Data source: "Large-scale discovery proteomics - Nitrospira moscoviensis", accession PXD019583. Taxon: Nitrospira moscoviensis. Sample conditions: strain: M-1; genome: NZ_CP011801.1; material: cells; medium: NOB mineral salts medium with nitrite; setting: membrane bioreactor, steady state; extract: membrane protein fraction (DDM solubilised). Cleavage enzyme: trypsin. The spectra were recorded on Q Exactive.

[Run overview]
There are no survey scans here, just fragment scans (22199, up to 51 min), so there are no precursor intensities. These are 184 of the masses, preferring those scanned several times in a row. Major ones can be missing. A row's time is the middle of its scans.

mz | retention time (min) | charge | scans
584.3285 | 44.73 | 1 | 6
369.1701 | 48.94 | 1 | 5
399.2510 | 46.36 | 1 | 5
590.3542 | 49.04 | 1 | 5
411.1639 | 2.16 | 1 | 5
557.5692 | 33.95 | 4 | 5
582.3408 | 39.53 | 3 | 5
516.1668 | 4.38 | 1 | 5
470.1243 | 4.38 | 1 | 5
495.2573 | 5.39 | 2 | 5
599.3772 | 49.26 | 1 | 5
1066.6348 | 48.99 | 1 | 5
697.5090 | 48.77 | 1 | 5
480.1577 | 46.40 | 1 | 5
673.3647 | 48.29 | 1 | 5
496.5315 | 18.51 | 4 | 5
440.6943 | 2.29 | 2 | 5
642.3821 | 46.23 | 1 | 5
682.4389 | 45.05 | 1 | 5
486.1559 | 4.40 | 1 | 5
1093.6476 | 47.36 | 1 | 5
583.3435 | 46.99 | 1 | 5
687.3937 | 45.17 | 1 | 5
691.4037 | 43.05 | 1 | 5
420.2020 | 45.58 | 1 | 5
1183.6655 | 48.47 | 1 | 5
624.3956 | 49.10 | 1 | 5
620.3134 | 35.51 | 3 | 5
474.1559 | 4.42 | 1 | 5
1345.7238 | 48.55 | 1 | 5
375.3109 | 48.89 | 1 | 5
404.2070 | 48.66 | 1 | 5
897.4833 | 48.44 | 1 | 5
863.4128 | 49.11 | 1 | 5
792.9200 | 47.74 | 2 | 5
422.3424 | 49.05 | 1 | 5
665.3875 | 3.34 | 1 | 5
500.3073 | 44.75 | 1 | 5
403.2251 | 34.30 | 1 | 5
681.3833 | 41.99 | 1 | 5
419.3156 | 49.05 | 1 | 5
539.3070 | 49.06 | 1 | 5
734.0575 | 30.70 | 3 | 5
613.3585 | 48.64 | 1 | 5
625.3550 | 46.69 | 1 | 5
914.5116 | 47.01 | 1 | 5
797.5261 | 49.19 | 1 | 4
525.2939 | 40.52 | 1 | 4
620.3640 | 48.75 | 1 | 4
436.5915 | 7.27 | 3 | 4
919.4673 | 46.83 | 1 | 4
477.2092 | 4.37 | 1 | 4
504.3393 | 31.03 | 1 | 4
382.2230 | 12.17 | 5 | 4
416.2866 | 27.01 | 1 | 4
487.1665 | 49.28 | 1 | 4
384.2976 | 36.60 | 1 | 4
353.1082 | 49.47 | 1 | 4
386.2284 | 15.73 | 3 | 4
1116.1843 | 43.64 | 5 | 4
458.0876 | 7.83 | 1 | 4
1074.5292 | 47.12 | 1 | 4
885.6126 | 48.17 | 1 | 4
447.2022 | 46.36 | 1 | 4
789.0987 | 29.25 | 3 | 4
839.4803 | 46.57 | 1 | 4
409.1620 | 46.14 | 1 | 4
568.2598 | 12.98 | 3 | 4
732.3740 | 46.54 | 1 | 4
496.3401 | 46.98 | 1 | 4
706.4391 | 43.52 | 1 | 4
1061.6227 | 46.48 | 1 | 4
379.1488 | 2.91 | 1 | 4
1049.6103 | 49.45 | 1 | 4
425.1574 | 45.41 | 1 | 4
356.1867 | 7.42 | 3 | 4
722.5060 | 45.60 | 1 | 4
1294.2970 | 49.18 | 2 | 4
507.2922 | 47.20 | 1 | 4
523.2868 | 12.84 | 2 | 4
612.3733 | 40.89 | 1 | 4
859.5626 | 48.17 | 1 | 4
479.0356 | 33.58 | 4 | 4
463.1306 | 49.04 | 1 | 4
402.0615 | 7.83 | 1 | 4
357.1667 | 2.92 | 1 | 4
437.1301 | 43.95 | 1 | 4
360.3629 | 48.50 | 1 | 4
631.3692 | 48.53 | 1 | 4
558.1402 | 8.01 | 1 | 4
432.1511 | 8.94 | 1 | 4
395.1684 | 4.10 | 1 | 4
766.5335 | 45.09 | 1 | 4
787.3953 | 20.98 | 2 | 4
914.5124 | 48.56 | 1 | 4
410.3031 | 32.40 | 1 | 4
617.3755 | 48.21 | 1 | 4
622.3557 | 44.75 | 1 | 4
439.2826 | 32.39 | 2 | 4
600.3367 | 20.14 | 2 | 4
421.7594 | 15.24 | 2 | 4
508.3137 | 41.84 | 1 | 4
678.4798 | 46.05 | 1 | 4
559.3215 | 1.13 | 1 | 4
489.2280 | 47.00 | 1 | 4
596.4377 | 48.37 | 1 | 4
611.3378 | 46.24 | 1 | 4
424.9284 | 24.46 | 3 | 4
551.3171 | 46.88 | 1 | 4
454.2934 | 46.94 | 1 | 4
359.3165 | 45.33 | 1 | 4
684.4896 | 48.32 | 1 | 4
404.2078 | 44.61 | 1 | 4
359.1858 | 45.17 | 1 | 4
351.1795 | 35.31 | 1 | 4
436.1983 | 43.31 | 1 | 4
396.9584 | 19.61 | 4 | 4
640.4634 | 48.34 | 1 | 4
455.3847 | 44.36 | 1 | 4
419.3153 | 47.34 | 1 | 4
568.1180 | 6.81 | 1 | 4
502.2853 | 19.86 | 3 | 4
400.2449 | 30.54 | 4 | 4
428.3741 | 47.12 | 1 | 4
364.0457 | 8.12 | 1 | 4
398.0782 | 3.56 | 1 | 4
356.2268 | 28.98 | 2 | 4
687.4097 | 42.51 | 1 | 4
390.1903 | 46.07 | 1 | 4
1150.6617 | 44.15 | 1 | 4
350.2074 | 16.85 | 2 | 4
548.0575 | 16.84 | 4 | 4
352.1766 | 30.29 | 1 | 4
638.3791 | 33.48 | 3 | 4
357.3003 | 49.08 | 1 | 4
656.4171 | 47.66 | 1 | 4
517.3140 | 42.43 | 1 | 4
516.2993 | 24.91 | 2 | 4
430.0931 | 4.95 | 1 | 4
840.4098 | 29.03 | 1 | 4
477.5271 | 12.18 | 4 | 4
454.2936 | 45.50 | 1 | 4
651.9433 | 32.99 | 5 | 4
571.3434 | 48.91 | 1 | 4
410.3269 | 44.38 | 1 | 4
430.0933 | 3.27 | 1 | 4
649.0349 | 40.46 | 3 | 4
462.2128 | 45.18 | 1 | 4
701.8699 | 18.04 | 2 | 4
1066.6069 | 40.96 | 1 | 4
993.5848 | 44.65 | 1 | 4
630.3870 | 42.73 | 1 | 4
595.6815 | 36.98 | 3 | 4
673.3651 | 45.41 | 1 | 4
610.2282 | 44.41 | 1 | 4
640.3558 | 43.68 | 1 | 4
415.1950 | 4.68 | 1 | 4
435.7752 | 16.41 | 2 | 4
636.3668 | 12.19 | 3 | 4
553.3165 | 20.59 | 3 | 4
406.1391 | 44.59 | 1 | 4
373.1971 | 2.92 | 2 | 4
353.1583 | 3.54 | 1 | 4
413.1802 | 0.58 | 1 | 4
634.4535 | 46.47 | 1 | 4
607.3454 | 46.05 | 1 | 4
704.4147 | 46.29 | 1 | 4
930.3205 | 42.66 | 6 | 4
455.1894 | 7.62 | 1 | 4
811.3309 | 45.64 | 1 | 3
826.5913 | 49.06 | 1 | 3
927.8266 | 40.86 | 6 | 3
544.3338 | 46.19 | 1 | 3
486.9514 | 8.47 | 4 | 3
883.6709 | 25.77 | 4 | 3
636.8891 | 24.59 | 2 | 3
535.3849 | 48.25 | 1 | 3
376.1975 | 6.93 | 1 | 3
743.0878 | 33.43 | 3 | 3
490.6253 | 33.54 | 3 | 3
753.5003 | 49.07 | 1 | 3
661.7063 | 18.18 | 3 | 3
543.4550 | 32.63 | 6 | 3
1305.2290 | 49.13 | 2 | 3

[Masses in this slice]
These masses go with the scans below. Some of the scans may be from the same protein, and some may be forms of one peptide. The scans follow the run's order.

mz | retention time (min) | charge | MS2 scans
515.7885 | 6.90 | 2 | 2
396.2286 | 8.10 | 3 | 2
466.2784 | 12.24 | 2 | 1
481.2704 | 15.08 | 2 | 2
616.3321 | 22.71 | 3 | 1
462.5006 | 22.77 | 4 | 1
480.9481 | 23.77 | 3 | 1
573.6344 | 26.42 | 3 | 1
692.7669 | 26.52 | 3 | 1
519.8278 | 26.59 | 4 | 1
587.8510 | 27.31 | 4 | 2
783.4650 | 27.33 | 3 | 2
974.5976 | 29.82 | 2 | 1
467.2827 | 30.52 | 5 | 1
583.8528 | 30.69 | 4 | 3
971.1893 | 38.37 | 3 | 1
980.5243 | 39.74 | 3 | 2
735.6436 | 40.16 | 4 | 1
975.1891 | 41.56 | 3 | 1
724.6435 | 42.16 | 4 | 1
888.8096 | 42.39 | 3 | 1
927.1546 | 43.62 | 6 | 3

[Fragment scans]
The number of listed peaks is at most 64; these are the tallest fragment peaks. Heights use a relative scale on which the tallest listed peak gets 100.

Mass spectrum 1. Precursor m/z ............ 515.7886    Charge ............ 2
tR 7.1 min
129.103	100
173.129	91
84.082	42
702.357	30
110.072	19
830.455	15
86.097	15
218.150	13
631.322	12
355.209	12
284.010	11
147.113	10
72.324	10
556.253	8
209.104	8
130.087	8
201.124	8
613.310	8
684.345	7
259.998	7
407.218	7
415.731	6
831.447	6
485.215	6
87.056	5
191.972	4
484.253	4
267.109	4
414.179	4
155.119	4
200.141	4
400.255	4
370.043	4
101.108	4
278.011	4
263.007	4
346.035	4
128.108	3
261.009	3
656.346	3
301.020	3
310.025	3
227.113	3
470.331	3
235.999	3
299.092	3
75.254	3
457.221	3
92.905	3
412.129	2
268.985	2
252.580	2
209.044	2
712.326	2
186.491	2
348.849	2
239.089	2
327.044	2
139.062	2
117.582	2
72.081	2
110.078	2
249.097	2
Fragment annotation: 147.11 is y1 | 218.15 is y2 | 355.21 is y3 | 484.25 is y4 | 631.32 is y5 | 702.36 is y6 | 830.46 is y7 | 415.73 is y7^2 | 201.12 is b2 | 400.26 is b4 | 407.22 is b7^2 | 129.10 is y1-H2O | 130.09 is y1-NH3 | 200.14 is y2-H2O | 613.31 is y5-H2O | 684.35 is y6-H2O | 173.13 is a2 | 209.10 is int(HA) | 249.10 is int(EH-H2O) | 267.11 is int(EH) | 414.18 is int(FEH) | 485.22 is int(AFEH) | 84.08 is K-NH3 immonium | 86.10 is L/I immonium | 101.11 is K immonium | 110.07 is H immonium
Proposed peptide: SIKAFEHAK
Reliability: secure, 99%
Other contenders: nothing close
From: Large ribosomal subunit protein bL9 (rplI, A0A0K2G6G8)

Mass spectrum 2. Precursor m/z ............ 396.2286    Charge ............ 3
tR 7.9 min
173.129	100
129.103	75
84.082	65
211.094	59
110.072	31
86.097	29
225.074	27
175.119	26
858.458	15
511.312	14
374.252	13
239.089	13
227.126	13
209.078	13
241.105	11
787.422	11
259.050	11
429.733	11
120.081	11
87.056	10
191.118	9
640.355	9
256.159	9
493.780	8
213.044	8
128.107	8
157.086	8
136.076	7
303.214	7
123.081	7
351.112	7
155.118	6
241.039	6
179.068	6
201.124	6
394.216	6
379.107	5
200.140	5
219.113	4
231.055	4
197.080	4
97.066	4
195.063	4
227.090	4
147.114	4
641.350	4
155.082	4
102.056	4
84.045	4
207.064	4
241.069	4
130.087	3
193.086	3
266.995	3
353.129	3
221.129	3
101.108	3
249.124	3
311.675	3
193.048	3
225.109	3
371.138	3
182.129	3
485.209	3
Compared with scan 1, this peptide measures about 156.10 Da heavier. Recurring here: that scan's b2. Moved by the same mass: scan 1's y1 to 303.21 (y2 here), y2 to 374.25 (y3 here), y3 to 511.31 (y4 here), y4 to 640.36 (y5 here), y5 to 787.42 (y6 here).
Fragment annotation: 175.12 is y1 | 303.21 is y2 | 374.25 is y3 | 511.31 is y4 | 256.16 is y4^2 | 640.36 is y5 | 787.42 is y6 | 394.22 is y6^2 | 858.46 is y7 | 429.73 is y7^2 | 493.78 is y8^2 | 201.12 is b2 | 311.68 is y5-H2O^2 | 173.13 is a2 | 84.05 is E-H2O immonium | 84.08 is K-NH3 immonium | 86.10 is L/I immonium | 101.11 is K immonium | 102.06 is E immonium | 110.07 is H immonium | 120.08 is F immonium
Proposed peptide: SIKAFEHAKR
Reliability: secure, 99%
Other contenders: nothing close
From: Large ribosomal subunit protein bL9 (rplI, A0A0K2G6G8)

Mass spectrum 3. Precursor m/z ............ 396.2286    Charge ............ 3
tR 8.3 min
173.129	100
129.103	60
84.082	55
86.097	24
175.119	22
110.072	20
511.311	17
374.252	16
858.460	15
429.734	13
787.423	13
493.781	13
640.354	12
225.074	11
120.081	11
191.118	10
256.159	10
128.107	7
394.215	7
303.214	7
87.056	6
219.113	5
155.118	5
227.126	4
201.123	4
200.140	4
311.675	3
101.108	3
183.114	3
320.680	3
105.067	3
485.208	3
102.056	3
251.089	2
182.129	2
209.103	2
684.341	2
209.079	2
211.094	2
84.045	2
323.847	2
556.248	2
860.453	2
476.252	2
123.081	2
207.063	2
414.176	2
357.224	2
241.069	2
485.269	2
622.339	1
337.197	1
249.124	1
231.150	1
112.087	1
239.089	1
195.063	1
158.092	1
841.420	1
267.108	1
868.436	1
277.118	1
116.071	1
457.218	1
The same precursor as scan 2 and at about the same time. The peaks in common include scan 2's y4, y4^2, y5, y6, y6^2, y7, y7^2 and y8^2.
Fragment annotation: 175.12 is y1 | 303.21 is y2 | 374.25 is y3 | 511.31 is y4 | 256.16 is y4^2 | 640.35 is y5 | 320.68 is y5^2 | 787.42 is y6 | 394.22 is y6^2 | 858.46 is y7 | 429.73 is y7^2 | 493.78 is y8^2 | 201.12 is b2 | 158.09 is y1-NH3 | 357.22 is y3-NH3 | 622.34 is y5-H2O | 311.68 is y5-H2O^2 | 485.27 is y8-NH3^2 | 183.11 is b2-H2O | 173.13 is a2 | 191.12 is int(AF-CO) | 200.14 is int(KA) | 209.10 is int(HA) | 219.11 is int(AF) | 249.12 is int(FE-CO) | 267.11 is int(EH) | 277.12 is int(FE) | 337.20 is int(HAK) | 414.18 is int(FEH) | 476.25 is int(KAFE) | 84.05 is E-H2O immonium | 84.08 is K-NH3 immonium | 86.10 is L/I immonium | 101.11 is K immonium | 102.06 is E immonium | 110.07 is H immonium | 112.09 is R-NH3 immonium | 120.08 is F immonium
Proposed peptide: SIKAFEHAKR
Reliability: secure, 99%
Other contenders: nothing close
From: Large ribosomal subunit protein bL9 (rplI, A0A0K2G6G8)

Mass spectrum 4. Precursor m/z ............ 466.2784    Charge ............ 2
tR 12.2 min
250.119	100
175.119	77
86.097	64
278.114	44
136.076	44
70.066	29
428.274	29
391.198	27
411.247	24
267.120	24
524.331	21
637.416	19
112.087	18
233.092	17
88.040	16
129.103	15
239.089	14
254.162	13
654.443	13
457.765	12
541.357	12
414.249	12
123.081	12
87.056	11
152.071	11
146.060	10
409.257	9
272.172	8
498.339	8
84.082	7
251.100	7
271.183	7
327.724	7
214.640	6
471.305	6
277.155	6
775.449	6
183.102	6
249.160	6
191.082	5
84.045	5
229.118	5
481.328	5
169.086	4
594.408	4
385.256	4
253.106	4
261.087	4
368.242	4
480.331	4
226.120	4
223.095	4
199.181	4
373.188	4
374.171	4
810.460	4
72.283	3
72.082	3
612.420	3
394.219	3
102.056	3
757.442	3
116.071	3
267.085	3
Fragment annotation: 175.12 is y1 | 428.27 is y3 | 541.36 is y4 | 271.18 is y4^2 | 654.44 is y5 | 327.72 is y5^2 | 409.26 is y6^2 | 278.11 is b2 | 391.20 is b3 | 757.44 is b6 | 411.25 is y3-NH3 | 524.33 is y4-NH3 | 637.42 is y5-NH3 | 261.09 is b2-NH3 | 373.19 is b3-H2O | 374.17 is b3-NH3 | 87.06 is a1 | 250.12 is a2 | 457.77 is precursor-NH3^2 | 249.16 is int(YL-CO) | 254.16 is int(PR) | 277.16 is int(YL) | 480.33 is int(LLPR) | 70.07 is P immonium | 86.10 is L/I immonium | 112.09 is R-NH3 immonium | 136.08 is Y immonium
Proposed peptide: NYLLPRR
Reliability: secure, 99%
Other contenders: nothing close
From: Large ribosomal subunit protein bL9 (rplI, A0A0K2G6G8)

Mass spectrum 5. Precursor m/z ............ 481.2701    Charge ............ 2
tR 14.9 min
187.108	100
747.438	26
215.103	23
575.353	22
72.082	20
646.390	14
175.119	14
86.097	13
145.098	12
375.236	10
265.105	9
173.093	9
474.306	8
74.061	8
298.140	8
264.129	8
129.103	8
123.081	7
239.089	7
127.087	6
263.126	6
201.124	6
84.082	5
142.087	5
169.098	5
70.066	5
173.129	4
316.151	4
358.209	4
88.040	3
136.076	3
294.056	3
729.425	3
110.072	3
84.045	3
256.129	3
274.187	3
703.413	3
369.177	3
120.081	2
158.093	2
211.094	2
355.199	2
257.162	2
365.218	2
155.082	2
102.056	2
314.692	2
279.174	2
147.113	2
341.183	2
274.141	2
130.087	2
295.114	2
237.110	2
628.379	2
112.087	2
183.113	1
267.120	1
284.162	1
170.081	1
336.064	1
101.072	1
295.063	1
Fragment annotation: 175.12 is y1 | 274.19 is y2 | 375.24 is y3 | 474.31 is y4 | 575.35 is y5 | 646.39 is y6 | 747.44 is y7 | 215.10 is b2 | 316.15 is b3 | 158.09 is y1-NH3 | 257.16 is y2-NH3 | 358.21 is y3-NH3 | 279.17 is y5-H2O^2 | 628.38 is y6-H2O | 314.69 is y6-H2O^2 | 729.43 is y7-H2O | 365.22 is y7-H2O^2 | 298.14 is b3-H2O | 369.18 is b4-H2O | 88.04 is a1 | 187.11 is a2 | 145.10 is int(TA-CO) | 155.08 is int(TA-H2O) | 173.09 is int(TA) | 173.13 is int(VT-CO) | 183.11 is int(VT-H2O) | 201.12 is int(VT) | 256.13 is int(TAT-H2O) | 274.14 is int(TAT) | 72.08 is V immonium | 74.06 is T immonium | 112.09 is R-NH3 immonium
Proposed peptide: DVTATVTVR
Reliability: secure, 99%
Other contenders: nothing close
From: Large ribosomal subunit protein bL9 (rplI, A0A0K2G6G8)

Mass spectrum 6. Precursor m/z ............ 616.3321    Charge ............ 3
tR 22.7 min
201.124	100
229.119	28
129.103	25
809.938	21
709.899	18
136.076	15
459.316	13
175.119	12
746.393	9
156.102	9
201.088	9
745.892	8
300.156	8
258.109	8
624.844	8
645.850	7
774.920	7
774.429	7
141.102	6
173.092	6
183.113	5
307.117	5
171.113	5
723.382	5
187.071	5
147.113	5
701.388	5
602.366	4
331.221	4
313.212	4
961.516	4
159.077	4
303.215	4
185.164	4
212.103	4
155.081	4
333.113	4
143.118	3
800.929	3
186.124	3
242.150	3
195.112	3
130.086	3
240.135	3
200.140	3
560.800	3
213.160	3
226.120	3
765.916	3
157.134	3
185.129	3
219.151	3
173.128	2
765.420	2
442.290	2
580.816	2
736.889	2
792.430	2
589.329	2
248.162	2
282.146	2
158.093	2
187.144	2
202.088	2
Fragment annotation: 147.11 is y1 | 303.22 is y2 | 459.32 is y3 | 589.33 is y10^2 | 624.84 is y11^2 | 709.90 is y13^2 | 809.94 is y15^2 | 229.12 is b2 | 300.16 is b3 | 129.10 is y1-H2O | 130.09 is y1-NH3 | 442.29 is y3-NH3 | 961.52 is y8-NH3 | 580.82 is y10-NH3^2 | 701.39 is y13-NH3^2 | 765.42 is y14-H2O^2 | 800.93 is y15-H2O^2 | 282.15 is b3-H2O | 201.12 is a2 | 143.12 is int(GL-CO) | 157.13 is int(IA-CO) | 159.08 is int(EG-CO) | 171.11 is int(GL) | 173.09 is int(AE-CO) | 185.13 is int(IA) | 187.07 is int(EG) | 201.09 is int(AE) | 242.15 is int(GLA) | 258.11 is int(AEG) | 313.21 is int(RR) | 765.92 is y14-H2O^2 13C
Proposed peptide: DIAEGLAAQGFTVDRRK
Reliability: secure, 99%
Other contenders: nothing close
From: Large ribosomal subunit protein bL9 (rplI, A0A0K2G6G8)

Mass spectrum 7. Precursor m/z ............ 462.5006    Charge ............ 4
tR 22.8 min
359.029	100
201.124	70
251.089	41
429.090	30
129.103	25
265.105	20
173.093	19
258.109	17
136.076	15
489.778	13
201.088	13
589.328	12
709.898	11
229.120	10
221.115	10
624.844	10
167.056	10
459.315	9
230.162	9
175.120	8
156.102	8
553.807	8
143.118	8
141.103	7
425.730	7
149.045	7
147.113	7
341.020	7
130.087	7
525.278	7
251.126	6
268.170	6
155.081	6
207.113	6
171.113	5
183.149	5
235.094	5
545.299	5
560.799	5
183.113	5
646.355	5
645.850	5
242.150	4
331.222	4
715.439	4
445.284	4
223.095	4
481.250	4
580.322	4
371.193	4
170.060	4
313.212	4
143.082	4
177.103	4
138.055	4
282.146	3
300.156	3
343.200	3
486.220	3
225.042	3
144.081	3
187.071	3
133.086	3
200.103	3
The same neutral mass as scan 6, at another charge and at about the same time. Shared peaks include that scan's b2, b3, y1, y3, y10^2, y11^2 and y13^2.
Fragment annotation: 147.11 is y1 | 459.32 is y3 | 230.16 is y3^2 | 489.78 is y8^2 | 553.81 is y9^2 | 589.33 is y10^2 | 624.84 is y11^2 | 709.90 is y13^2 | 229.12 is b2 | 300.16 is b3 | 486.22 is b5 | 129.10 is y1-H2O | 130.09 is y1-NH3 | 545.30 is y9-NH3^2 | 580.32 is y10-H2O^2 | 282.15 is b3-H2O | 201.12 is a2 | 242.15 is int(GLA) | 258.11 is int(AEG) | 371.19 is int(IAEG)
Proposed peptide: DIAEGLAAQGFTVDRRK
Reliability: secure, 99%
Other contenders: nothing close
From: Large ribosomal subunit protein bL9 (rplI, A0A0K2G6G8)

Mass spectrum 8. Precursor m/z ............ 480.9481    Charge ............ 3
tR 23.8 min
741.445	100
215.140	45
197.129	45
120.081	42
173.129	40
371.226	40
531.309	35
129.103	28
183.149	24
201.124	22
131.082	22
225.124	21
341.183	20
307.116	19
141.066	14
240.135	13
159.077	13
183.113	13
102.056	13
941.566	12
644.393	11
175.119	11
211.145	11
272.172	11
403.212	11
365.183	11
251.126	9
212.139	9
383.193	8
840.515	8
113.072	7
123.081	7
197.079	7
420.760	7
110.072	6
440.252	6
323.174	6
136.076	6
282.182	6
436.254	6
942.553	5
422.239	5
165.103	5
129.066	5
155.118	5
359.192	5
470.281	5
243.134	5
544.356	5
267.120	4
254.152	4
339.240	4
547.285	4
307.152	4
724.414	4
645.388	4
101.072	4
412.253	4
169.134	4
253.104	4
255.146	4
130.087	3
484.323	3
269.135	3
Fragment annotation: 175.12 is y1 | 272.17 is y2 | 403.21 is y3 | 531.31 is y4 | 644.39 is y5 | 741.45 is y6 | 371.23 is y6^2 | 840.52 is y7 | 420.76 is y7^2 | 941.57 is y8 | 243.13 is b2 | 255.15 is y2-NH3 | 724.41 is y6-NH3 | 225.12 is b2-H2O | 383.19 is b4-H2O | 102.06 is a1 | 215.14 is a2 | 131.08 is int(GT-CO) | 141.07 is int(GT-H2O) | 159.08 is int(GT) | 169.13 is int(VP-CO) | 173.13 is int(TV-CO) | 183.11 is int(TV-H2O) | 183.15 is int(PI-CO) | 197.13 is int(VP) | 201.12 is int(TV) | 211.15 is int(PI) | 339.24 is int(PIK) | 359.19 is int(GTVT) | 470.28 is int(PIKM)
Proposed peptide: ELGTVTVPIKMPR
Reliability: secure, 99%
Other contenders: nothing close
From: Large ribosomal subunit protein bL9 (rplI, A0A0K2G6G8)

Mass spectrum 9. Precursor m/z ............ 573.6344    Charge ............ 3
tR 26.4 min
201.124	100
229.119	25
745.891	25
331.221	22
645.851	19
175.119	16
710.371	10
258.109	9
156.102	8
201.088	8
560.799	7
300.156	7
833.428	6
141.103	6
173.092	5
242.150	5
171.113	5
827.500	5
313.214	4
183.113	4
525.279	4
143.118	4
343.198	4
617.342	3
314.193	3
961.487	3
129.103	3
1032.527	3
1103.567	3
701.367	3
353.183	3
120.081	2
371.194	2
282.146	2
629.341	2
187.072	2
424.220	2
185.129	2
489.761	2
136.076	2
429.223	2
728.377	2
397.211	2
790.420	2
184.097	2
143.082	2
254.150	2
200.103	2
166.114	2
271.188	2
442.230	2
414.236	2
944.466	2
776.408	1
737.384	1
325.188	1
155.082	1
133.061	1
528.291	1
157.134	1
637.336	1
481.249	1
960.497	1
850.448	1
Against scan 7, this peptide measures about 128.09 Da lighter. Recurring here: scan 7's b2 and b3. Moved by the same mass, divided by the ion's charge: scan 7's y3 to 331.22 (y2 here), y3^2 to 166.11 (y2^2 here), y9^2 to 489.76 (y8^2 here), y10^2 to 525.28 (y9^2 here), y11^2 to 560.80 (y10^2 here).
Fragment annotation: 175.12 is y1 | 331.22 is y2 | 166.11 is y2^2 | 850.45 is y7 | 489.76 is y8^2 | 525.28 is y9^2 | 560.80 is y10^2 | 617.34 is y11^2 | 645.85 is y12^2 | 710.37 is y13^2 | 745.89 is y14^2 | 229.12 is b2 | 300.16 is b3 | 314.19 is y2-NH3 | 429.22 is y3-NH3 | 528.29 is y4-NH3 | 629.34 is y5-NH3 | 776.41 is y6-NH3 | 833.43 is y7-NH3 | 960.50 is y8-H2O | 961.49 is y8-NH3 | 481.25 is y8-NH3^2 | 1032.53 is y9-NH3 | 1103.57 is y10-NH3 | 637.34 is y12-NH3^2 | 701.37 is y13-H2O^2 | 737.38 is y14-NH3^2 | 282.15 is b3-H2O | 201.12 is a2 | 143.08 is int(AA) | 143.12 is int(GL-CO) | 157.13 is int(IA-CO) | 171.11 is int(GL) | 173.09 is int(AE-CO) | 185.13 is int(IA) | 187.07 is int(EG) | 200.10 is int(AQ) | 201.09 is int(AE) | 242.15 is int(GLA) | 258.11 is int(AEG) | 371.19 is int(IAEG) | 120.08 is F immonium
Proposed peptide: DIAEGLAAQGFTVDRR
Reliability: secure, 99%
Other contenders: nothing close
From: Large ribosomal subunit protein bL9 (rplI, A0A0K2G6G8)

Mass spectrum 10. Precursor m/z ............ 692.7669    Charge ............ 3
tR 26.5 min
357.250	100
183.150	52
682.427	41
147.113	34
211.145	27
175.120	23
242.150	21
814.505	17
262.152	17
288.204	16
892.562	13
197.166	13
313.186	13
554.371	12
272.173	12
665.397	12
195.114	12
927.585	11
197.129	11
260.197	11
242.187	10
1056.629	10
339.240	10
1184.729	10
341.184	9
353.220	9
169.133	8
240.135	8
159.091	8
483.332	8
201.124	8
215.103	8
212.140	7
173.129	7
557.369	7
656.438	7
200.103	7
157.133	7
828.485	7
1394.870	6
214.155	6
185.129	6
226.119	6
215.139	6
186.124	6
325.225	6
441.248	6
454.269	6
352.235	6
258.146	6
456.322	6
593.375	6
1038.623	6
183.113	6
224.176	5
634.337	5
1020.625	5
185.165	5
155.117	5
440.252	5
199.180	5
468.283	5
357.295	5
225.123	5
Fragment annotation: 147.11 is y1 | 260.20 is y2 | 357.25 is y3 | 456.32 is y4 | 557.37 is y5 | 656.44 is y6 | 814.51 is y8 | 927.59 is y9 | 1056.63 is y10 | 1184.73 is y11 | 1394.87 is y13 | 242.19 is b2 | 483.33 is b4 | 554.37 is b5 | 682.43 is b6 | 892.56 is b8 | 339.24 is y3-H2O | 1038.62 is y10-H2O | 224.18 is b2-H2O | 352.24 is b3-H2O | 353.22 is b3-NH3 | 665.40 is b6-NH3 | 157.13 is int(LA-CO) | 169.13 is int(VP-CO) | 173.13 is int(TV-CO) | 183.11 is int(TV-H2O) | 183.15 is int(PI-CO) | 185.13 is int(LA) | 197.13 is int(VP) | 200.10 is int(AQ) | 201.12 is int(TV) | 211.15 is int(PI) | 214.16 is int(IQ-CO) | 226.12 is int(QP) | 240.14 is int(KE-H2O) | 242.15 is int(IQ) | 258.15 is int(KE) | 313.19 is int(QLA) | 441.25 is int(QLAQ) | 468.28 is int(PIKE)
Proposed peptide: KIQLAQPIKELGTVTVPIK
Reliability: secure, 99%
Other contenders: nothing close
From: Large ribosomal subunit protein bL9 (rplI, A0A0K2G6G8)

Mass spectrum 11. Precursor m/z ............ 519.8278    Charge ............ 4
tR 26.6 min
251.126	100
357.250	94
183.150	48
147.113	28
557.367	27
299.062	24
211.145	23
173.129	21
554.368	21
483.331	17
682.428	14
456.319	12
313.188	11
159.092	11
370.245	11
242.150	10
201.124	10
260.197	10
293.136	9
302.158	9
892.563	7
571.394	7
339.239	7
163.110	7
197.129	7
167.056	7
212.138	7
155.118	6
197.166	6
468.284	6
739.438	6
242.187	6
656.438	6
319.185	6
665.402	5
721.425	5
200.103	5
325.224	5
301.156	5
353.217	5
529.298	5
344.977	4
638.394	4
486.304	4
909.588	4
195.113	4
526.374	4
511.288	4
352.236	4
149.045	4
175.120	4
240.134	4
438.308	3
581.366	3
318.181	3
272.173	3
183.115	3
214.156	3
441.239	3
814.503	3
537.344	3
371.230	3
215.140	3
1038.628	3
The same neutral mass as scan 10, at another charge and at about the same time. Recurring here: scan 10's b8, y1, y2, y3, y4, y5, y6 and y8.
Fragment annotation: 147.11 is y1 | 260.20 is y2 | 357.25 is y3 | 456.32 is y4 | 557.37 is y5 | 656.44 is y6 | 814.50 is y8 | 242.19 is b2 | 370.25 is b3 | 483.33 is b4 | 554.37 is b5 | 682.43 is b6 | 892.56 is b8 | 339.24 is y3-H2O | 438.31 is y4-H2O | 1038.63 is y10-H2O | 352.24 is b3-H2O | 353.22 is b3-NH3 | 537.34 is b5-NH3 | 665.40 is b6-NH3 | 526.37 is a5 | 313.19 is int(QLA) | 371.23 is int(IKE) | 468.28 is int(PIKE) | 581.37 is int(PIKEL)
Proposed peptide: KIQLAQPIKELGTVTVPIK
Reliability: secure, 99%
Other contenders: nothing close
From: Large ribosomal subunit protein bL9 (rplI, A0A0K2G6G8)

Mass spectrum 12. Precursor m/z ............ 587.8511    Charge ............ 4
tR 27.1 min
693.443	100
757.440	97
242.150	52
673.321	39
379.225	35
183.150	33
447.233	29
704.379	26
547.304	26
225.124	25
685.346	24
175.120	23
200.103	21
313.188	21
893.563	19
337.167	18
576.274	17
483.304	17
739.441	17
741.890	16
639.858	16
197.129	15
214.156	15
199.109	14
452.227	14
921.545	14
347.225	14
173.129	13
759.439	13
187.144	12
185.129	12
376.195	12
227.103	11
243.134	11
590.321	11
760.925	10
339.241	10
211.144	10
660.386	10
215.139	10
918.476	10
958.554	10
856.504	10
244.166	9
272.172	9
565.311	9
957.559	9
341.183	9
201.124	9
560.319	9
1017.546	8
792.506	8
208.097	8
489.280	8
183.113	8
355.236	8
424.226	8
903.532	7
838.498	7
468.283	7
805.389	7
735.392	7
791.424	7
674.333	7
Fragment annotation: 175.12 is y1 | 272.17 is y2 | 547.30 is y4 | 660.39 is y5 | 757.44 is y6 | 379.23 is y6^2 | 856.50 is y7 | 957.56 is y8 | 242.15 is b2 | 355.24 is b3 | 483.30 is y4-CH4SO | 693.44 is y6-CH4SO | 347.23 is y6-CH4SO^2 | 792.51 is y7-CH4SO | 893.56 is y8-CH4SO | 225.12 is b2-NH3 | 214.16 is a2 | 313.19 is int(QLA) | 339.24 is int(PIK) | 468.28 is int(PIKE) | 958.55 is y8 13C
Proposed peptide: IQLAQPIKELGTVTVPIKM(+15.99)PR
Reliability: probable, 90%
Other contenders: nothing close
From: Large ribosomal subunit protein bL9 (rplI, A0A0K2G6G8)

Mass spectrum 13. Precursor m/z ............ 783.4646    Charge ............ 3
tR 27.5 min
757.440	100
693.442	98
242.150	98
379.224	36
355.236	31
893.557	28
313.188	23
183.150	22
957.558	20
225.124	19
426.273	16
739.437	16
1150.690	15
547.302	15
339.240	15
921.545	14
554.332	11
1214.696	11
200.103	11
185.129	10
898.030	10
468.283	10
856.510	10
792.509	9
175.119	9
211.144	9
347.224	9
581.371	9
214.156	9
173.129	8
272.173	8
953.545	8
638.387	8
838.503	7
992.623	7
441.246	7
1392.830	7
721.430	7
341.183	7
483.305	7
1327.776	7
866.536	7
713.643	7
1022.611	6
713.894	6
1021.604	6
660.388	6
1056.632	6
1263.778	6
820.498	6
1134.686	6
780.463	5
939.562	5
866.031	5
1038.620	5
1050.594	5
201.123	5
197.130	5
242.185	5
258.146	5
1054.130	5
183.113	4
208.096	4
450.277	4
The same neutral mass as scan 12, at another charge and at about the same time. The peaks in common include that scan's y1, y2, y4, y5, y6, y6^2, y7 and y8.
Fragment annotation: 175.12 is y1 | 272.17 is y2 | 547.30 is y4 | 660.39 is y5 | 757.44 is y6 | 379.22 is y6^2 | 856.51 is y7 | 957.56 is y8 | 1056.63 is y9 | 1214.70 is y11 | 1327.78 is y12 | 898.03 is y16^2 | 1054.13 is y19^2 | 242.15 is b2 | 355.24 is b3 | 426.27 is b4 | 554.33 is b5 | 1021.60 is b9 | 1134.69 is b10 | 483.31 is y4-CH4SO | 693.44 is y6-CH4SO | 347.22 is y6-CH4SO^2 | 792.51 is y7-CH4SO | 893.56 is y8-CH4SO | 992.62 is y9-CH4SO | 1038.62 is y9-H2O | 1150.69 is y11-CH4SO | 1263.78 is y12-CH4SO | 1392.83 is y13-CH4SO | 866.03 is y16-CH4SO^2 | 953.55 is y17-NH3^2 | 225.12 is b2-NH3 | 214.16 is a2 | 173.13 is int(TV-CO) | 183.11 is int(TV-H2O) | 183.15 is int(PI-CO) | 185.13 is int(LA) | 197.13 is int(VP) | 200.10 is int(AQ) | 201.12 is int(TV) | 211.14 is int(PI) | 242.19 is int(IK) | 258.15 is int(KE) | 313.19 is int(QLA) | 339.24 is int(PIK) | 441.25 is int(QLAQ) | 468.28 is int(PIKE) | 581.37 is int(PIKEL) | 638.39 is int(PIKELG) | 866.54 is y16-CH4SO^2 13C | 1022.61 is b9 13C
Proposed peptide: IQLAQPIKELGTVTVPIKM(+15.99)PR
Reliability: secure, 99%
Other contenders: nothing close
From: Large ribosomal subunit protein bL9 (rplI, A0A0K2G6G8)

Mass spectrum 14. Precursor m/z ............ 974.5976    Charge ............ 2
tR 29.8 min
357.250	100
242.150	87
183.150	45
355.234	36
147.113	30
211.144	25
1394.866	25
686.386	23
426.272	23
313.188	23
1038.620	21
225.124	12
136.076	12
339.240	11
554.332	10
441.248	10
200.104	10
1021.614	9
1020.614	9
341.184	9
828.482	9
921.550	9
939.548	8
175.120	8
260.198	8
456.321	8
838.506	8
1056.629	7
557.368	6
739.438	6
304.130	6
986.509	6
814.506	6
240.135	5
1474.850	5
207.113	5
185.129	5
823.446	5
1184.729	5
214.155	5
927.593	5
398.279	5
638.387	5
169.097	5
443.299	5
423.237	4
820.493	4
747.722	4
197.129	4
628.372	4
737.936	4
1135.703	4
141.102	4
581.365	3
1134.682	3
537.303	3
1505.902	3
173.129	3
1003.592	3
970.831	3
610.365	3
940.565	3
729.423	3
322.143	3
Against scan 10, the neutral mass is about 128.10 Da lighter. Recurring here: scan 10's y3, y4, y5, y8, y9, y10, y11 and y13. Shifted by that mass: scan 10's b4 to 355.23 (b3 here), b5 to 426.27 (b4 here), b6 to 554.33 (b5 here).
Fragment annotation: 147.11 is y1 | 260.20 is y2 | 357.25 is y3 | 456.32 is y4 | 557.37 is y5 | 814.51 is y8 | 927.59 is y9 | 1056.63 is y10 | 1184.73 is y11 | 1394.87 is y13 | 242.15 is b2 | 355.23 is b3 | 426.27 is b4 | 554.33 is b5 | 1021.61 is b9 | 1134.68 is b10 | 339.24 is y3-H2O | 1038.62 is y10-H2O | 1505.90 is y14-NH3 | 225.12 is b2-NH3 | 537.30 is b5-NH3 | 1003.59 is b9-H2O | 737.94 is b14-H2O^2 | 214.16 is a2 | 398.28 is a4 | 183.15 is int(PI-CO) | 185.13 is int(LA) | 197.13 is int(VP) | 200.10 is int(AQ) | 211.14 is int(PI) | 313.19 is int(QLA) | 441.25 is int(QLAQ) | 581.37 is int(PIKEL) | 638.39 is int(PIKELG)
Proposed peptide: IQLAQPIKELGTVTVPIK
Reliability: secure, 99%
Other contenders: nothing close
From: Large ribosomal subunit protein bL9 (rplI, A0A0K2G6G8)

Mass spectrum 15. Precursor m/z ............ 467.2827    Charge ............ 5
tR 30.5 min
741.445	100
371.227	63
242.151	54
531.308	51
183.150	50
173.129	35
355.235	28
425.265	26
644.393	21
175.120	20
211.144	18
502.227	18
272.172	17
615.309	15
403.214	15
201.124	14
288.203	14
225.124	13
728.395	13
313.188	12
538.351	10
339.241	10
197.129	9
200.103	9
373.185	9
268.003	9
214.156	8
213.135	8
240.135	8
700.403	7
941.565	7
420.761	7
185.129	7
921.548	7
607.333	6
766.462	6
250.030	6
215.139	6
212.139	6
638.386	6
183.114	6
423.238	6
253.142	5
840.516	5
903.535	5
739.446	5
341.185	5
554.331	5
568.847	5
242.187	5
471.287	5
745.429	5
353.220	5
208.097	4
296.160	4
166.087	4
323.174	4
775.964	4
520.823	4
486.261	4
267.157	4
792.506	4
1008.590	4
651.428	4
Relative to scan 13, the neutral mass is about 15.99 Da lighter. Recurring here: that scan's b2, b3, b5, y1 and y2. Moved by the same mass, divided by the ion's charge: that scan's y4 to 531.31, y5 to 644.39, y6 to 741.45, y6^2 to 371.23, y7 to 840.52.
Fragment annotation: 175.12 is y1 | 272.17 is y2 | 403.21 is y3 | 531.31 is y4 | 644.39 is y5 | 741.45 is y6 | 371.23 is y6^2 | 840.52 is y7 | 420.76 is y7^2 | 941.57 is y8 | 471.29 is y8^2 | 520.82 is y9^2 | 242.15 is b2 | 355.24 is b3 | 554.33 is b5 | 775.96 is y14-H2O^2 | 225.12 is b2-NH3 | 214.16 is a2 | 173.13 is int(TV-CO) | 183.11 is int(TV-H2O) | 183.15 is int(PI-CO) | 185.13 is int(LA) | 197.13 is int(VP) | 200.10 is int(AQ) | 201.12 is int(TV) | 211.14 is int(PI) | 242.19 is int(IK) | 313.19 is int(QLA) | 339.24 is int(PIK) | 638.39 is int(PIKELG)
Proposed peptide: IQLAQPIKELGTVTVPIKMPR
Reliability: secure, 99%
Other contenders: nothing close
From: Large ribosomal subunit protein bL9 (rplI, A0A0K2G6G8)

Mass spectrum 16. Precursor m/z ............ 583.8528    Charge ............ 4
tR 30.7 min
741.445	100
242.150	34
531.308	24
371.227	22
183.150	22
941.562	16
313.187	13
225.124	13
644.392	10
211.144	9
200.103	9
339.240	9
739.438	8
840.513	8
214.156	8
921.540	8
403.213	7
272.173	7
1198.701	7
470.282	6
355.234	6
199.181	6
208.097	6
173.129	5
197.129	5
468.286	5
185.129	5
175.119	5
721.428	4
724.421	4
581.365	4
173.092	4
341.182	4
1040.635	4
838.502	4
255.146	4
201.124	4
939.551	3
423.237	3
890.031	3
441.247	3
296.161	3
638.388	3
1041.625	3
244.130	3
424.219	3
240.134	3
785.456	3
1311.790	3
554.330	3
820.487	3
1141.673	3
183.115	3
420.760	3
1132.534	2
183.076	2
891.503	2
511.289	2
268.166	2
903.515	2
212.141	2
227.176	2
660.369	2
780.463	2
The same neutral mass as scan 15, at another charge and at about the same time. The peaks in common include scan 15's y3, y4, y5, y6, y6^2, y7, y7^2 and y8.
Fragment annotation: 175.12 is y1 | 272.17 is y2 | 403.21 is y3 | 531.31 is y4 | 644.39 is y5 | 741.45 is y6 | 371.23 is y6^2 | 840.51 is y7 | 420.76 is y7^2 | 941.56 is y8 | 1040.64 is y9 | 1141.67 is y10 | 1198.70 is y11 | 1311.79 is y12 | 890.03 is y16^2 | 242.15 is b2 | 355.23 is b3 | 554.33 is b5 | 255.15 is y2-NH3 | 724.42 is y6-NH3 | 225.12 is b2-NH3 | 214.16 is a2 | 173.13 is int(TV-CO) | 183.12 is int(TV-H2O) | 183.15 is int(PI-CO) | 185.13 is int(LA) | 197.13 is int(VP) | 200.10 is int(AQ) | 201.12 is int(TV) | 211.14 is int(PI) | 313.19 is int(QLA) | 339.24 is int(PIK) | 441.25 is int(QLAQ) | 468.29 is int(PIKE) | 470.28 is int(PIKM) | 581.37 is int(PIKEL) | 638.39 is int(PIKELG)
Proposed peptide: IQLAQPIKELGTVTVPIKMPR
Reliability: secure, 99%
Other contenders: nothing close
From: Large ribosomal subunit protein bL9 (rplI, A0A0K2G6G8)

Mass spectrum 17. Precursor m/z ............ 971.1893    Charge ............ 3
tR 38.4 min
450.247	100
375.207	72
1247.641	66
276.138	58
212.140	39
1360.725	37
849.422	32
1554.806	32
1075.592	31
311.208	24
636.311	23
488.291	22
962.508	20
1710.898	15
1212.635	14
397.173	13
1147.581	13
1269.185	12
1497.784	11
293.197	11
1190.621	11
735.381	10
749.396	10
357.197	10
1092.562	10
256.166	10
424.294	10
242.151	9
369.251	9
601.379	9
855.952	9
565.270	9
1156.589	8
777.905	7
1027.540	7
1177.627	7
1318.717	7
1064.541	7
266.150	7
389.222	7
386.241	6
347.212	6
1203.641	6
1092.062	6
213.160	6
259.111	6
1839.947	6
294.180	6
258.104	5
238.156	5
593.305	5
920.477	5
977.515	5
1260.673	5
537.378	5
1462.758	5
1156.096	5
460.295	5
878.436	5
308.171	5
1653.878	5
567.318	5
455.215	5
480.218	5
Fragment annotation: 450.25 is y4 | 565.27 is y5 | 636.31 is y6 | 735.38 is y7 | 849.42 is y8 | 962.51 is y9 | 1075.59 is y10 | 1190.62 is y11 | 1247.64 is y12 | 1360.73 is y13 | 1497.78 is y14 | 749.40 is y14^2 | 1554.81 is y15 | 777.91 is y15^2 | 1653.88 is y16 | 1710.90 is y17 | 855.95 is y17^2 | 1839.95 is y18 | 920.48 is y18^2 | 1027.54 is y20^2 | 1092.06 is y21^2 | 1156.10 is y22^2 | 1212.64 is y23^2 | 1269.19 is y24^2 | 1318.72 is y25^2 | 276.14 is b2 | 375.21 is b3 | 488.29 is b4 | 601.38 is b5 | 1147.58 is y22-NH3^2 | 1260.67 is y24-NH3^2 | 212.14 is b2-CH4SO | 259.11 is b2-NH3 | 311.21 is b3-CH4SO | 357.20 is b3-H2O | 424.29 is b4-CH4SO | 537.38 is b5-CH4SO | 347.21 is a3 | 460.30 is a4 | 213.16 is int(VI) | 242.15 is int(LQ) | 308.17 is int(GHL) | 1092.56 is y21^2 13C | 1156.59 is y22^2 13C
Proposed peptide: M(+15.99)KVILQETLEGVGHLGDLINVADGFAR
Reliability: secure, 99%
Other contenders: nothing close
From: Large ribosomal subunit protein bL9 (rplI, A0A0K2G6G8)

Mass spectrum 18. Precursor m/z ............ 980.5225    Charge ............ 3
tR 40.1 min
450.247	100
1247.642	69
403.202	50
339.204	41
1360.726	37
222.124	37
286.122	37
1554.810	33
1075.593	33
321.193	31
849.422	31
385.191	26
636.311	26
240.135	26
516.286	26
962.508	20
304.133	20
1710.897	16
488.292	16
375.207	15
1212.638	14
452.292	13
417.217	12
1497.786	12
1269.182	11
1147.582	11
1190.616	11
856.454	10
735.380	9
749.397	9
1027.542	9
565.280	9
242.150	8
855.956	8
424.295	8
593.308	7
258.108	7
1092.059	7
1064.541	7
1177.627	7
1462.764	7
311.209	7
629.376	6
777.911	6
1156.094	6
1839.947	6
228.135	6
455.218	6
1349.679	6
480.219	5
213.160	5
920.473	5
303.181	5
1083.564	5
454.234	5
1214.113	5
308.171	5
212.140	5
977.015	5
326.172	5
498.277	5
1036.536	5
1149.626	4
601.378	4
Relative to scan 17, the neutral mass is about 28.00 Da heavier. The peaks in common include that scan's y17^2, y18, y18^2, y20^2, y21^2, y22^2, y23^2 and y24^2. Moved by the same mass: that scan's b2 to 304.13, b3 to 403.20, b4 to 516.29, b5 to 629.38.
Fragment annotation: 450.25 is y4 | 565.28 is y5 | 636.31 is y6 | 735.38 is y7 | 849.42 is y8 | 962.51 is y9 | 1075.59 is y10 | 1190.62 is y11 | 1247.64 is y12 | 1360.73 is y13 | 1497.79 is y14 | 749.40 is y14^2 | 1554.81 is y15 | 777.91 is y15^2 | 1710.90 is y17 | 855.96 is y17^2 | 1839.95 is y18 | 920.47 is y18^2 | 977.02 is y19^2 | 1027.54 is y20^2 | 1092.06 is y21^2 | 1156.09 is y22^2 | 1212.64 is y23^2 | 1269.18 is y24^2 | 304.13 is b2 | 403.20 is b3 | 516.29 is b4 | 629.38 is b5 | 1147.58 is y22-NH3^2 | 240.14 is b2-CH4SO | 286.12 is b2-H2O | 339.20 is b3-CH4SO | 385.19 is b3-H2O | 452.29 is b4-CH4SO | 498.28 is b4-H2O | 375.21 is a3 | 488.29 is a4 | 601.38 is a5 | 213.16 is int(VI) | 228.14 is int(IN) | 242.15 is int(LQ) | 258.11 is int(QE) | 308.17 is int(GHL) | 856.45 is y17^2 13C
Proposed peptide: M(+15.99)K(+27.99)VILQETLEGVGHLGDLINVADGFAR
Reliability: uncertain, 60%
Other contenders: (+27.99)-M(+15.99)KVILQETLEGVGHLGDLINVADGFAR (outside chance, 25%)
These differ only in where the modification sits.
From: Large ribosomal subunit protein bL9 (rplI, A0A0K2G6G8)

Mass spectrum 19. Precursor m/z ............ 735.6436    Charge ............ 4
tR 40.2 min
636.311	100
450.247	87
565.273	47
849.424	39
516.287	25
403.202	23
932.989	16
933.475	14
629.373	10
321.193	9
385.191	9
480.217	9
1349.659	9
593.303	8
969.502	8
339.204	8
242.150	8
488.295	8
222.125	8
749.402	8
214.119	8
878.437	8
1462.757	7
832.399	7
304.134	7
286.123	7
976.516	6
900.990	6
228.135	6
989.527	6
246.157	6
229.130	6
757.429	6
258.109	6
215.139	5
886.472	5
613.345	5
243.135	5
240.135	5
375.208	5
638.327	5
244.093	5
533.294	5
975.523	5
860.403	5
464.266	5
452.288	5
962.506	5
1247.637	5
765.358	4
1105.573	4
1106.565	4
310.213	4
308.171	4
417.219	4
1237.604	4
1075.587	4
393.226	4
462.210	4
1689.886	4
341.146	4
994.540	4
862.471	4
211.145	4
Against scan 17, this peptide measures about 28.00 Da heavier. Shared peaks include scan 17's y4, y5, y6, y8, y9, y10, y12 and y14^2. Shifted by that mass: that scan's b2 to 304.13, b3 to 403.20, b4 to 516.29, b5 to 629.37.
Fragment annotation: 246.16 is y2 | 393.23 is y3 | 450.25 is y4 | 565.27 is y5 | 636.31 is y6 | 849.42 is y8 | 962.51 is y9 | 1075.59 is y10 | 1247.64 is y12 | 749.40 is y14^2 | 304.13 is b2 | 403.20 is b3 | 516.29 is b4 | 629.37 is b5 | 757.43 is b6 | 886.47 is b7 | 932.99 is b17^2 | 989.53 is b18^2 | 229.13 is y2-NH3 | 832.40 is y8-NH3 | 240.14 is b2-CH4SO | 286.12 is b2-H2O | 339.20 is b3-CH4SO | 385.19 is b3-H2O | 452.29 is b4-CH4SO | 969.50 is b8-H2O | 375.21 is a3 | 488.30 is a4 | 214.12 is int(NV) | 215.14 is int(TL) | 228.14 is int(IN) | 242.15 is int(LQ) | 243.14 is int(LE) | 244.09 is int(ADG) | 258.11 is int(QE) | 308.17 is int(GHL)
Proposed peptide: (+27.99)-M(+15.99)KVILQETLEGVGHLGDLINVADGFAR
Reliability: probable, 85%
Other contenders: M(+15.99)K(+27.99)VILQETLEGVGHLGDLINVADGFAR (outside chance, 5%)
These differ only in where the modification sits.
From: Large ribosomal subunit protein bL9 (rplI, A0A0K2G6G8)

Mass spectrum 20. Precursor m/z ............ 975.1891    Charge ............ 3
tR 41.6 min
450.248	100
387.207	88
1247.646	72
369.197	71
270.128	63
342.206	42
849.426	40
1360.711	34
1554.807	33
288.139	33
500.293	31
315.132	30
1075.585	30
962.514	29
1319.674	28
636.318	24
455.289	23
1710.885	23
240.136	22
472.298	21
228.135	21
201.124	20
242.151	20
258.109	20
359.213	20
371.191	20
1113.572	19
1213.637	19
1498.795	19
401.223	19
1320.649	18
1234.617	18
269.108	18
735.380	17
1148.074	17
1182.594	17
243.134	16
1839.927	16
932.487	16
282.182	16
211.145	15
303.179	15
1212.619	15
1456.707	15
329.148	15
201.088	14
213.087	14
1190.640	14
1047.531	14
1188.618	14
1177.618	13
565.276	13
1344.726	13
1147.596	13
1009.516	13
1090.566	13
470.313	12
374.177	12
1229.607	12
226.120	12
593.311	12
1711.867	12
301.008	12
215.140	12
Against scan 19, this peptide measures about 16.00 Da lighter. The peaks in common include scan 19's y4, y5, y6, y8, y9, y10 and y12. Shifted by that mass: that scan's b2 to 288.14, b3 to 387.21, b4 to 500.29.
Fragment annotation: 450.25 is y4 | 565.28 is y5 | 636.32 is y6 | 735.38 is y7 | 849.43 is y8 | 962.51 is y9 | 1075.59 is y10 | 1247.65 is y12 | 1360.71 is y13 | 1554.81 is y15 | 1710.89 is y17 | 1839.93 is y18 | 1212.62 is y23^2 | 288.14 is b2 | 387.21 is b3 | 500.29 is b4 | 1213.64 is b10 | 1229.61 is y12-H2O | 1147.60 is y22-NH3^2 | 270.13 is b2-H2O | 369.20 is b3-H2O | 359.21 is a3 | 472.30 is a4 | 215.14 is int(TL) | 228.14 is int(IN) | 242.15 is int(LQ) | 243.13 is int(LE) | 258.11 is int(QE) | 342.21 is int(DLI) | 371.19 is int(LQE)
Proposed peptide: MK(+27.99)VILQETLEGVGHLGDLINVADGFAR
Reliability: uncertain, 55%
Other contenders: (+27.99)-MKVILQETLEGVGHLGDLINVADGFAR (outside chance, 35%)
These differ only in where the modification sits.
From: Large ribosomal subunit protein bL9 (rplI, A0A0K2G6G8)

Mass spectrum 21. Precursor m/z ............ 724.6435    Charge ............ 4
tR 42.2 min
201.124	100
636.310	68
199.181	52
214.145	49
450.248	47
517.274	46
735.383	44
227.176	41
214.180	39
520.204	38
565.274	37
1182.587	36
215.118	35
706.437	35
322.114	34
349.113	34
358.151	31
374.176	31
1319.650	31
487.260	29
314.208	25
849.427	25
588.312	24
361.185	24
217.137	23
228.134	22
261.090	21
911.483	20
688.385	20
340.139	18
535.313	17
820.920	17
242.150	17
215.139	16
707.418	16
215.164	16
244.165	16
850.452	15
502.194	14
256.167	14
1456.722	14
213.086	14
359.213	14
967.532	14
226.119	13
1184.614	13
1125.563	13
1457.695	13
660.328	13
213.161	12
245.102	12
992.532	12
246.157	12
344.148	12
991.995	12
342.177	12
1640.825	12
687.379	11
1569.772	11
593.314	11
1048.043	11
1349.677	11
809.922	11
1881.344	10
Relative to scan 17, this peptide measures about 16.00 Da lighter. Recurring here: scan 17's y4, y5, y6, y7 and y8. Shifted by that mass: that scan's b3 to 359.21.
Fragment annotation: 246.16 is y2 | 450.25 is y4 | 565.27 is y5 | 636.31 is y6 | 735.38 is y7 | 849.43 is y8 | 359.21 is b3 | 967.53 is b18^2
Proposed peptide: MKVILQETLEGVGHLGDLINVADGFAR
Reliability: probable, 90%
Other contenders: nothing close
From: Large ribosomal subunit protein bL9 (rplI, A0A0K2G6G8)

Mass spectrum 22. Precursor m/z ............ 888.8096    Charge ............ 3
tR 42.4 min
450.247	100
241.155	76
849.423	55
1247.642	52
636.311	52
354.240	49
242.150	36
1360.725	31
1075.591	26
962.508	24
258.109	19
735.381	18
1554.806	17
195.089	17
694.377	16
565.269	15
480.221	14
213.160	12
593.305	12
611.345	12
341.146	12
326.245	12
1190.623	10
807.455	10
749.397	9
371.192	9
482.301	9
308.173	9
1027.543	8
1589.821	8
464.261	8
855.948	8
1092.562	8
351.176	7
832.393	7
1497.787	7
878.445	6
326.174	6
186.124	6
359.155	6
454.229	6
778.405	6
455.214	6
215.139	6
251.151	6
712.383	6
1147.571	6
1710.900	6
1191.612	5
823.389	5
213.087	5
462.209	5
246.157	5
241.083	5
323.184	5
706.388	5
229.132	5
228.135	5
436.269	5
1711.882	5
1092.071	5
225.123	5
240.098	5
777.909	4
Compared with scan 21, this peptide measures about 231.14 Da lighter. The peaks in common include that scan's y2, y4, y5, y6, y7 and y8.
Fragment annotation: 246.16 is y2 | 450.25 is y4 | 565.27 is y5 | 636.31 is y6 | 735.38 is y7 | 849.42 is y8 | 962.51 is y9 | 1075.59 is y10 | 1190.62 is y11 | 1247.64 is y12 | 1360.73 is y13 | 1497.79 is y14 | 749.40 is y14^2 | 1554.81 is y15 | 777.91 is y15^2 | 1710.90 is y17 | 855.95 is y17^2 | 1027.54 is y20^2 | 241.16 is b2 | 354.24 is b3 | 482.30 is b4 | 611.35 is b5 | 712.38 is b6 | 1589.82 is b15 | 229.13 is y2-NH3 | 832.39 is y8-NH3 | 1147.57 is y22-NH3^2 | 694.38 is b6-H2O | 807.46 is b7-H2O | 213.16 is a2 | 326.25 is a3 | 195.09 is int(GH) | 215.14 is int(TL) | 228.14 is int(IN) | 240.10 is int(QE-H2O) | 242.15 is int(LQ) | 251.15 is int(HL) | 258.11 is int(QE) | 308.17 is int(GHL) | 341.15 is int(QET-H2O) | 351.18 is int(GVGH) | 359.16 is int(QET) | 371.19 is int(LQE) | 778.41 is y15^2 13C
Proposed peptide: (+27.99)-VILQETLEGVGHLGDLINVADGFAR
Reliability: probable, 85%
Other contenders: nothing close
From: Large ribosomal subunit protein bL9 (rplI, A0A0K2G6G8)

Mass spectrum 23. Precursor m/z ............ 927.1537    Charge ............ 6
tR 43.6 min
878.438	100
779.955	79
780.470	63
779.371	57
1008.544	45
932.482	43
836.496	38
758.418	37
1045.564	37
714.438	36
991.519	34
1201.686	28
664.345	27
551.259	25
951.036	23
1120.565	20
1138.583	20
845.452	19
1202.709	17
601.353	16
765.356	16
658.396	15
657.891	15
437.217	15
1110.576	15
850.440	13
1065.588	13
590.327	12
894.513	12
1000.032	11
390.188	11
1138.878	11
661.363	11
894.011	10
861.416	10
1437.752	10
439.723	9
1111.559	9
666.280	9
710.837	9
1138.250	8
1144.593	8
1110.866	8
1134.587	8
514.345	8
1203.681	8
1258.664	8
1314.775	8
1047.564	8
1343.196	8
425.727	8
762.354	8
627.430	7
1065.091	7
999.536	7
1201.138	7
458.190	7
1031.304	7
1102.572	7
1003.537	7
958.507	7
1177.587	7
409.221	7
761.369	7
Fragment annotation: none
Proposed peptide: none found

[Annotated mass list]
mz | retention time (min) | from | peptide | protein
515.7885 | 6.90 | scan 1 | SIKAFEHAK | rplI
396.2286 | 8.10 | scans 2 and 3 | SIKAFEHAKR | rplI
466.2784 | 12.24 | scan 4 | NYLLPRR | rplI
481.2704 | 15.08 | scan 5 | DVTATVTVR | rplI
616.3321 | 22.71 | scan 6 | DIAEGLAAQGFTVDRRK | rplI
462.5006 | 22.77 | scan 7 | DIAEGLAAQGFTVDRRK | rplI
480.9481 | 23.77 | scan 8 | ELGTVTVPIKMPR | rplI
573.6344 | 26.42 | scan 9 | DIAEGLAAQGFTVDRR | rplI
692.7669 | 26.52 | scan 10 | KIQLAQPIKELGTVTVPIK | rplI
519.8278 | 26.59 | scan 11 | KIQLAQPIKELGTVTVPIK | rplI
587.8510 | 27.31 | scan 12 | IQLAQPIKELGTVTVPIKM(+15.99)PR | rplI
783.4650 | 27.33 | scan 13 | IQLAQPIKELGTVTVPIKM(+15.99)PR | rplI
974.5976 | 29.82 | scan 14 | IQLAQPIKELGTVTVPIK | rplI
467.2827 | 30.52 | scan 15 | IQLAQPIKELGTVTVPIKMPR | rplI
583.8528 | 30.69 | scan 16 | IQLAQPIKELGTVTVPIKMPR | rplI
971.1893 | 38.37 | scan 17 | M(+15.99)KVILQETLEGVGHLGDLINVADGFAR | rplI
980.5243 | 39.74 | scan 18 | M(+15.99)K(+27.99)VILQETLEGVGHLGDLINVADGFAR (site uncertain) | rplI
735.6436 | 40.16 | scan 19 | (+27.99)-M(+15.99)KVILQETLEGVGHLGDLINVADGFAR (site uncertain) | rplI
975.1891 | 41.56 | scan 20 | MK(+27.99)VILQETLEGVGHLGDLINVADGFAR (site uncertain) | rplI
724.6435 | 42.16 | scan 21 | MKVILQETLEGVGHLGDLINVADGFAR | rplI
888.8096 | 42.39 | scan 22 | (+27.99)-VILQETLEGVGHLGDLINVADGFAR | rplI
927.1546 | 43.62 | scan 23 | unlabelled | -

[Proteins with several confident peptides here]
- Scans 1, 2, 3, 4, 5, 6, 7, 8, 9, 10, 11, 12, 13, 14, 15, 16, 17, 18, 19, 20, 21 and 22: 12 peptides of Large ribosomal subunit protein bL9 (rplI, A0A0K2G6G8). These scans cover residues 1-34, 43-52 and 97-143 of its 158 residues.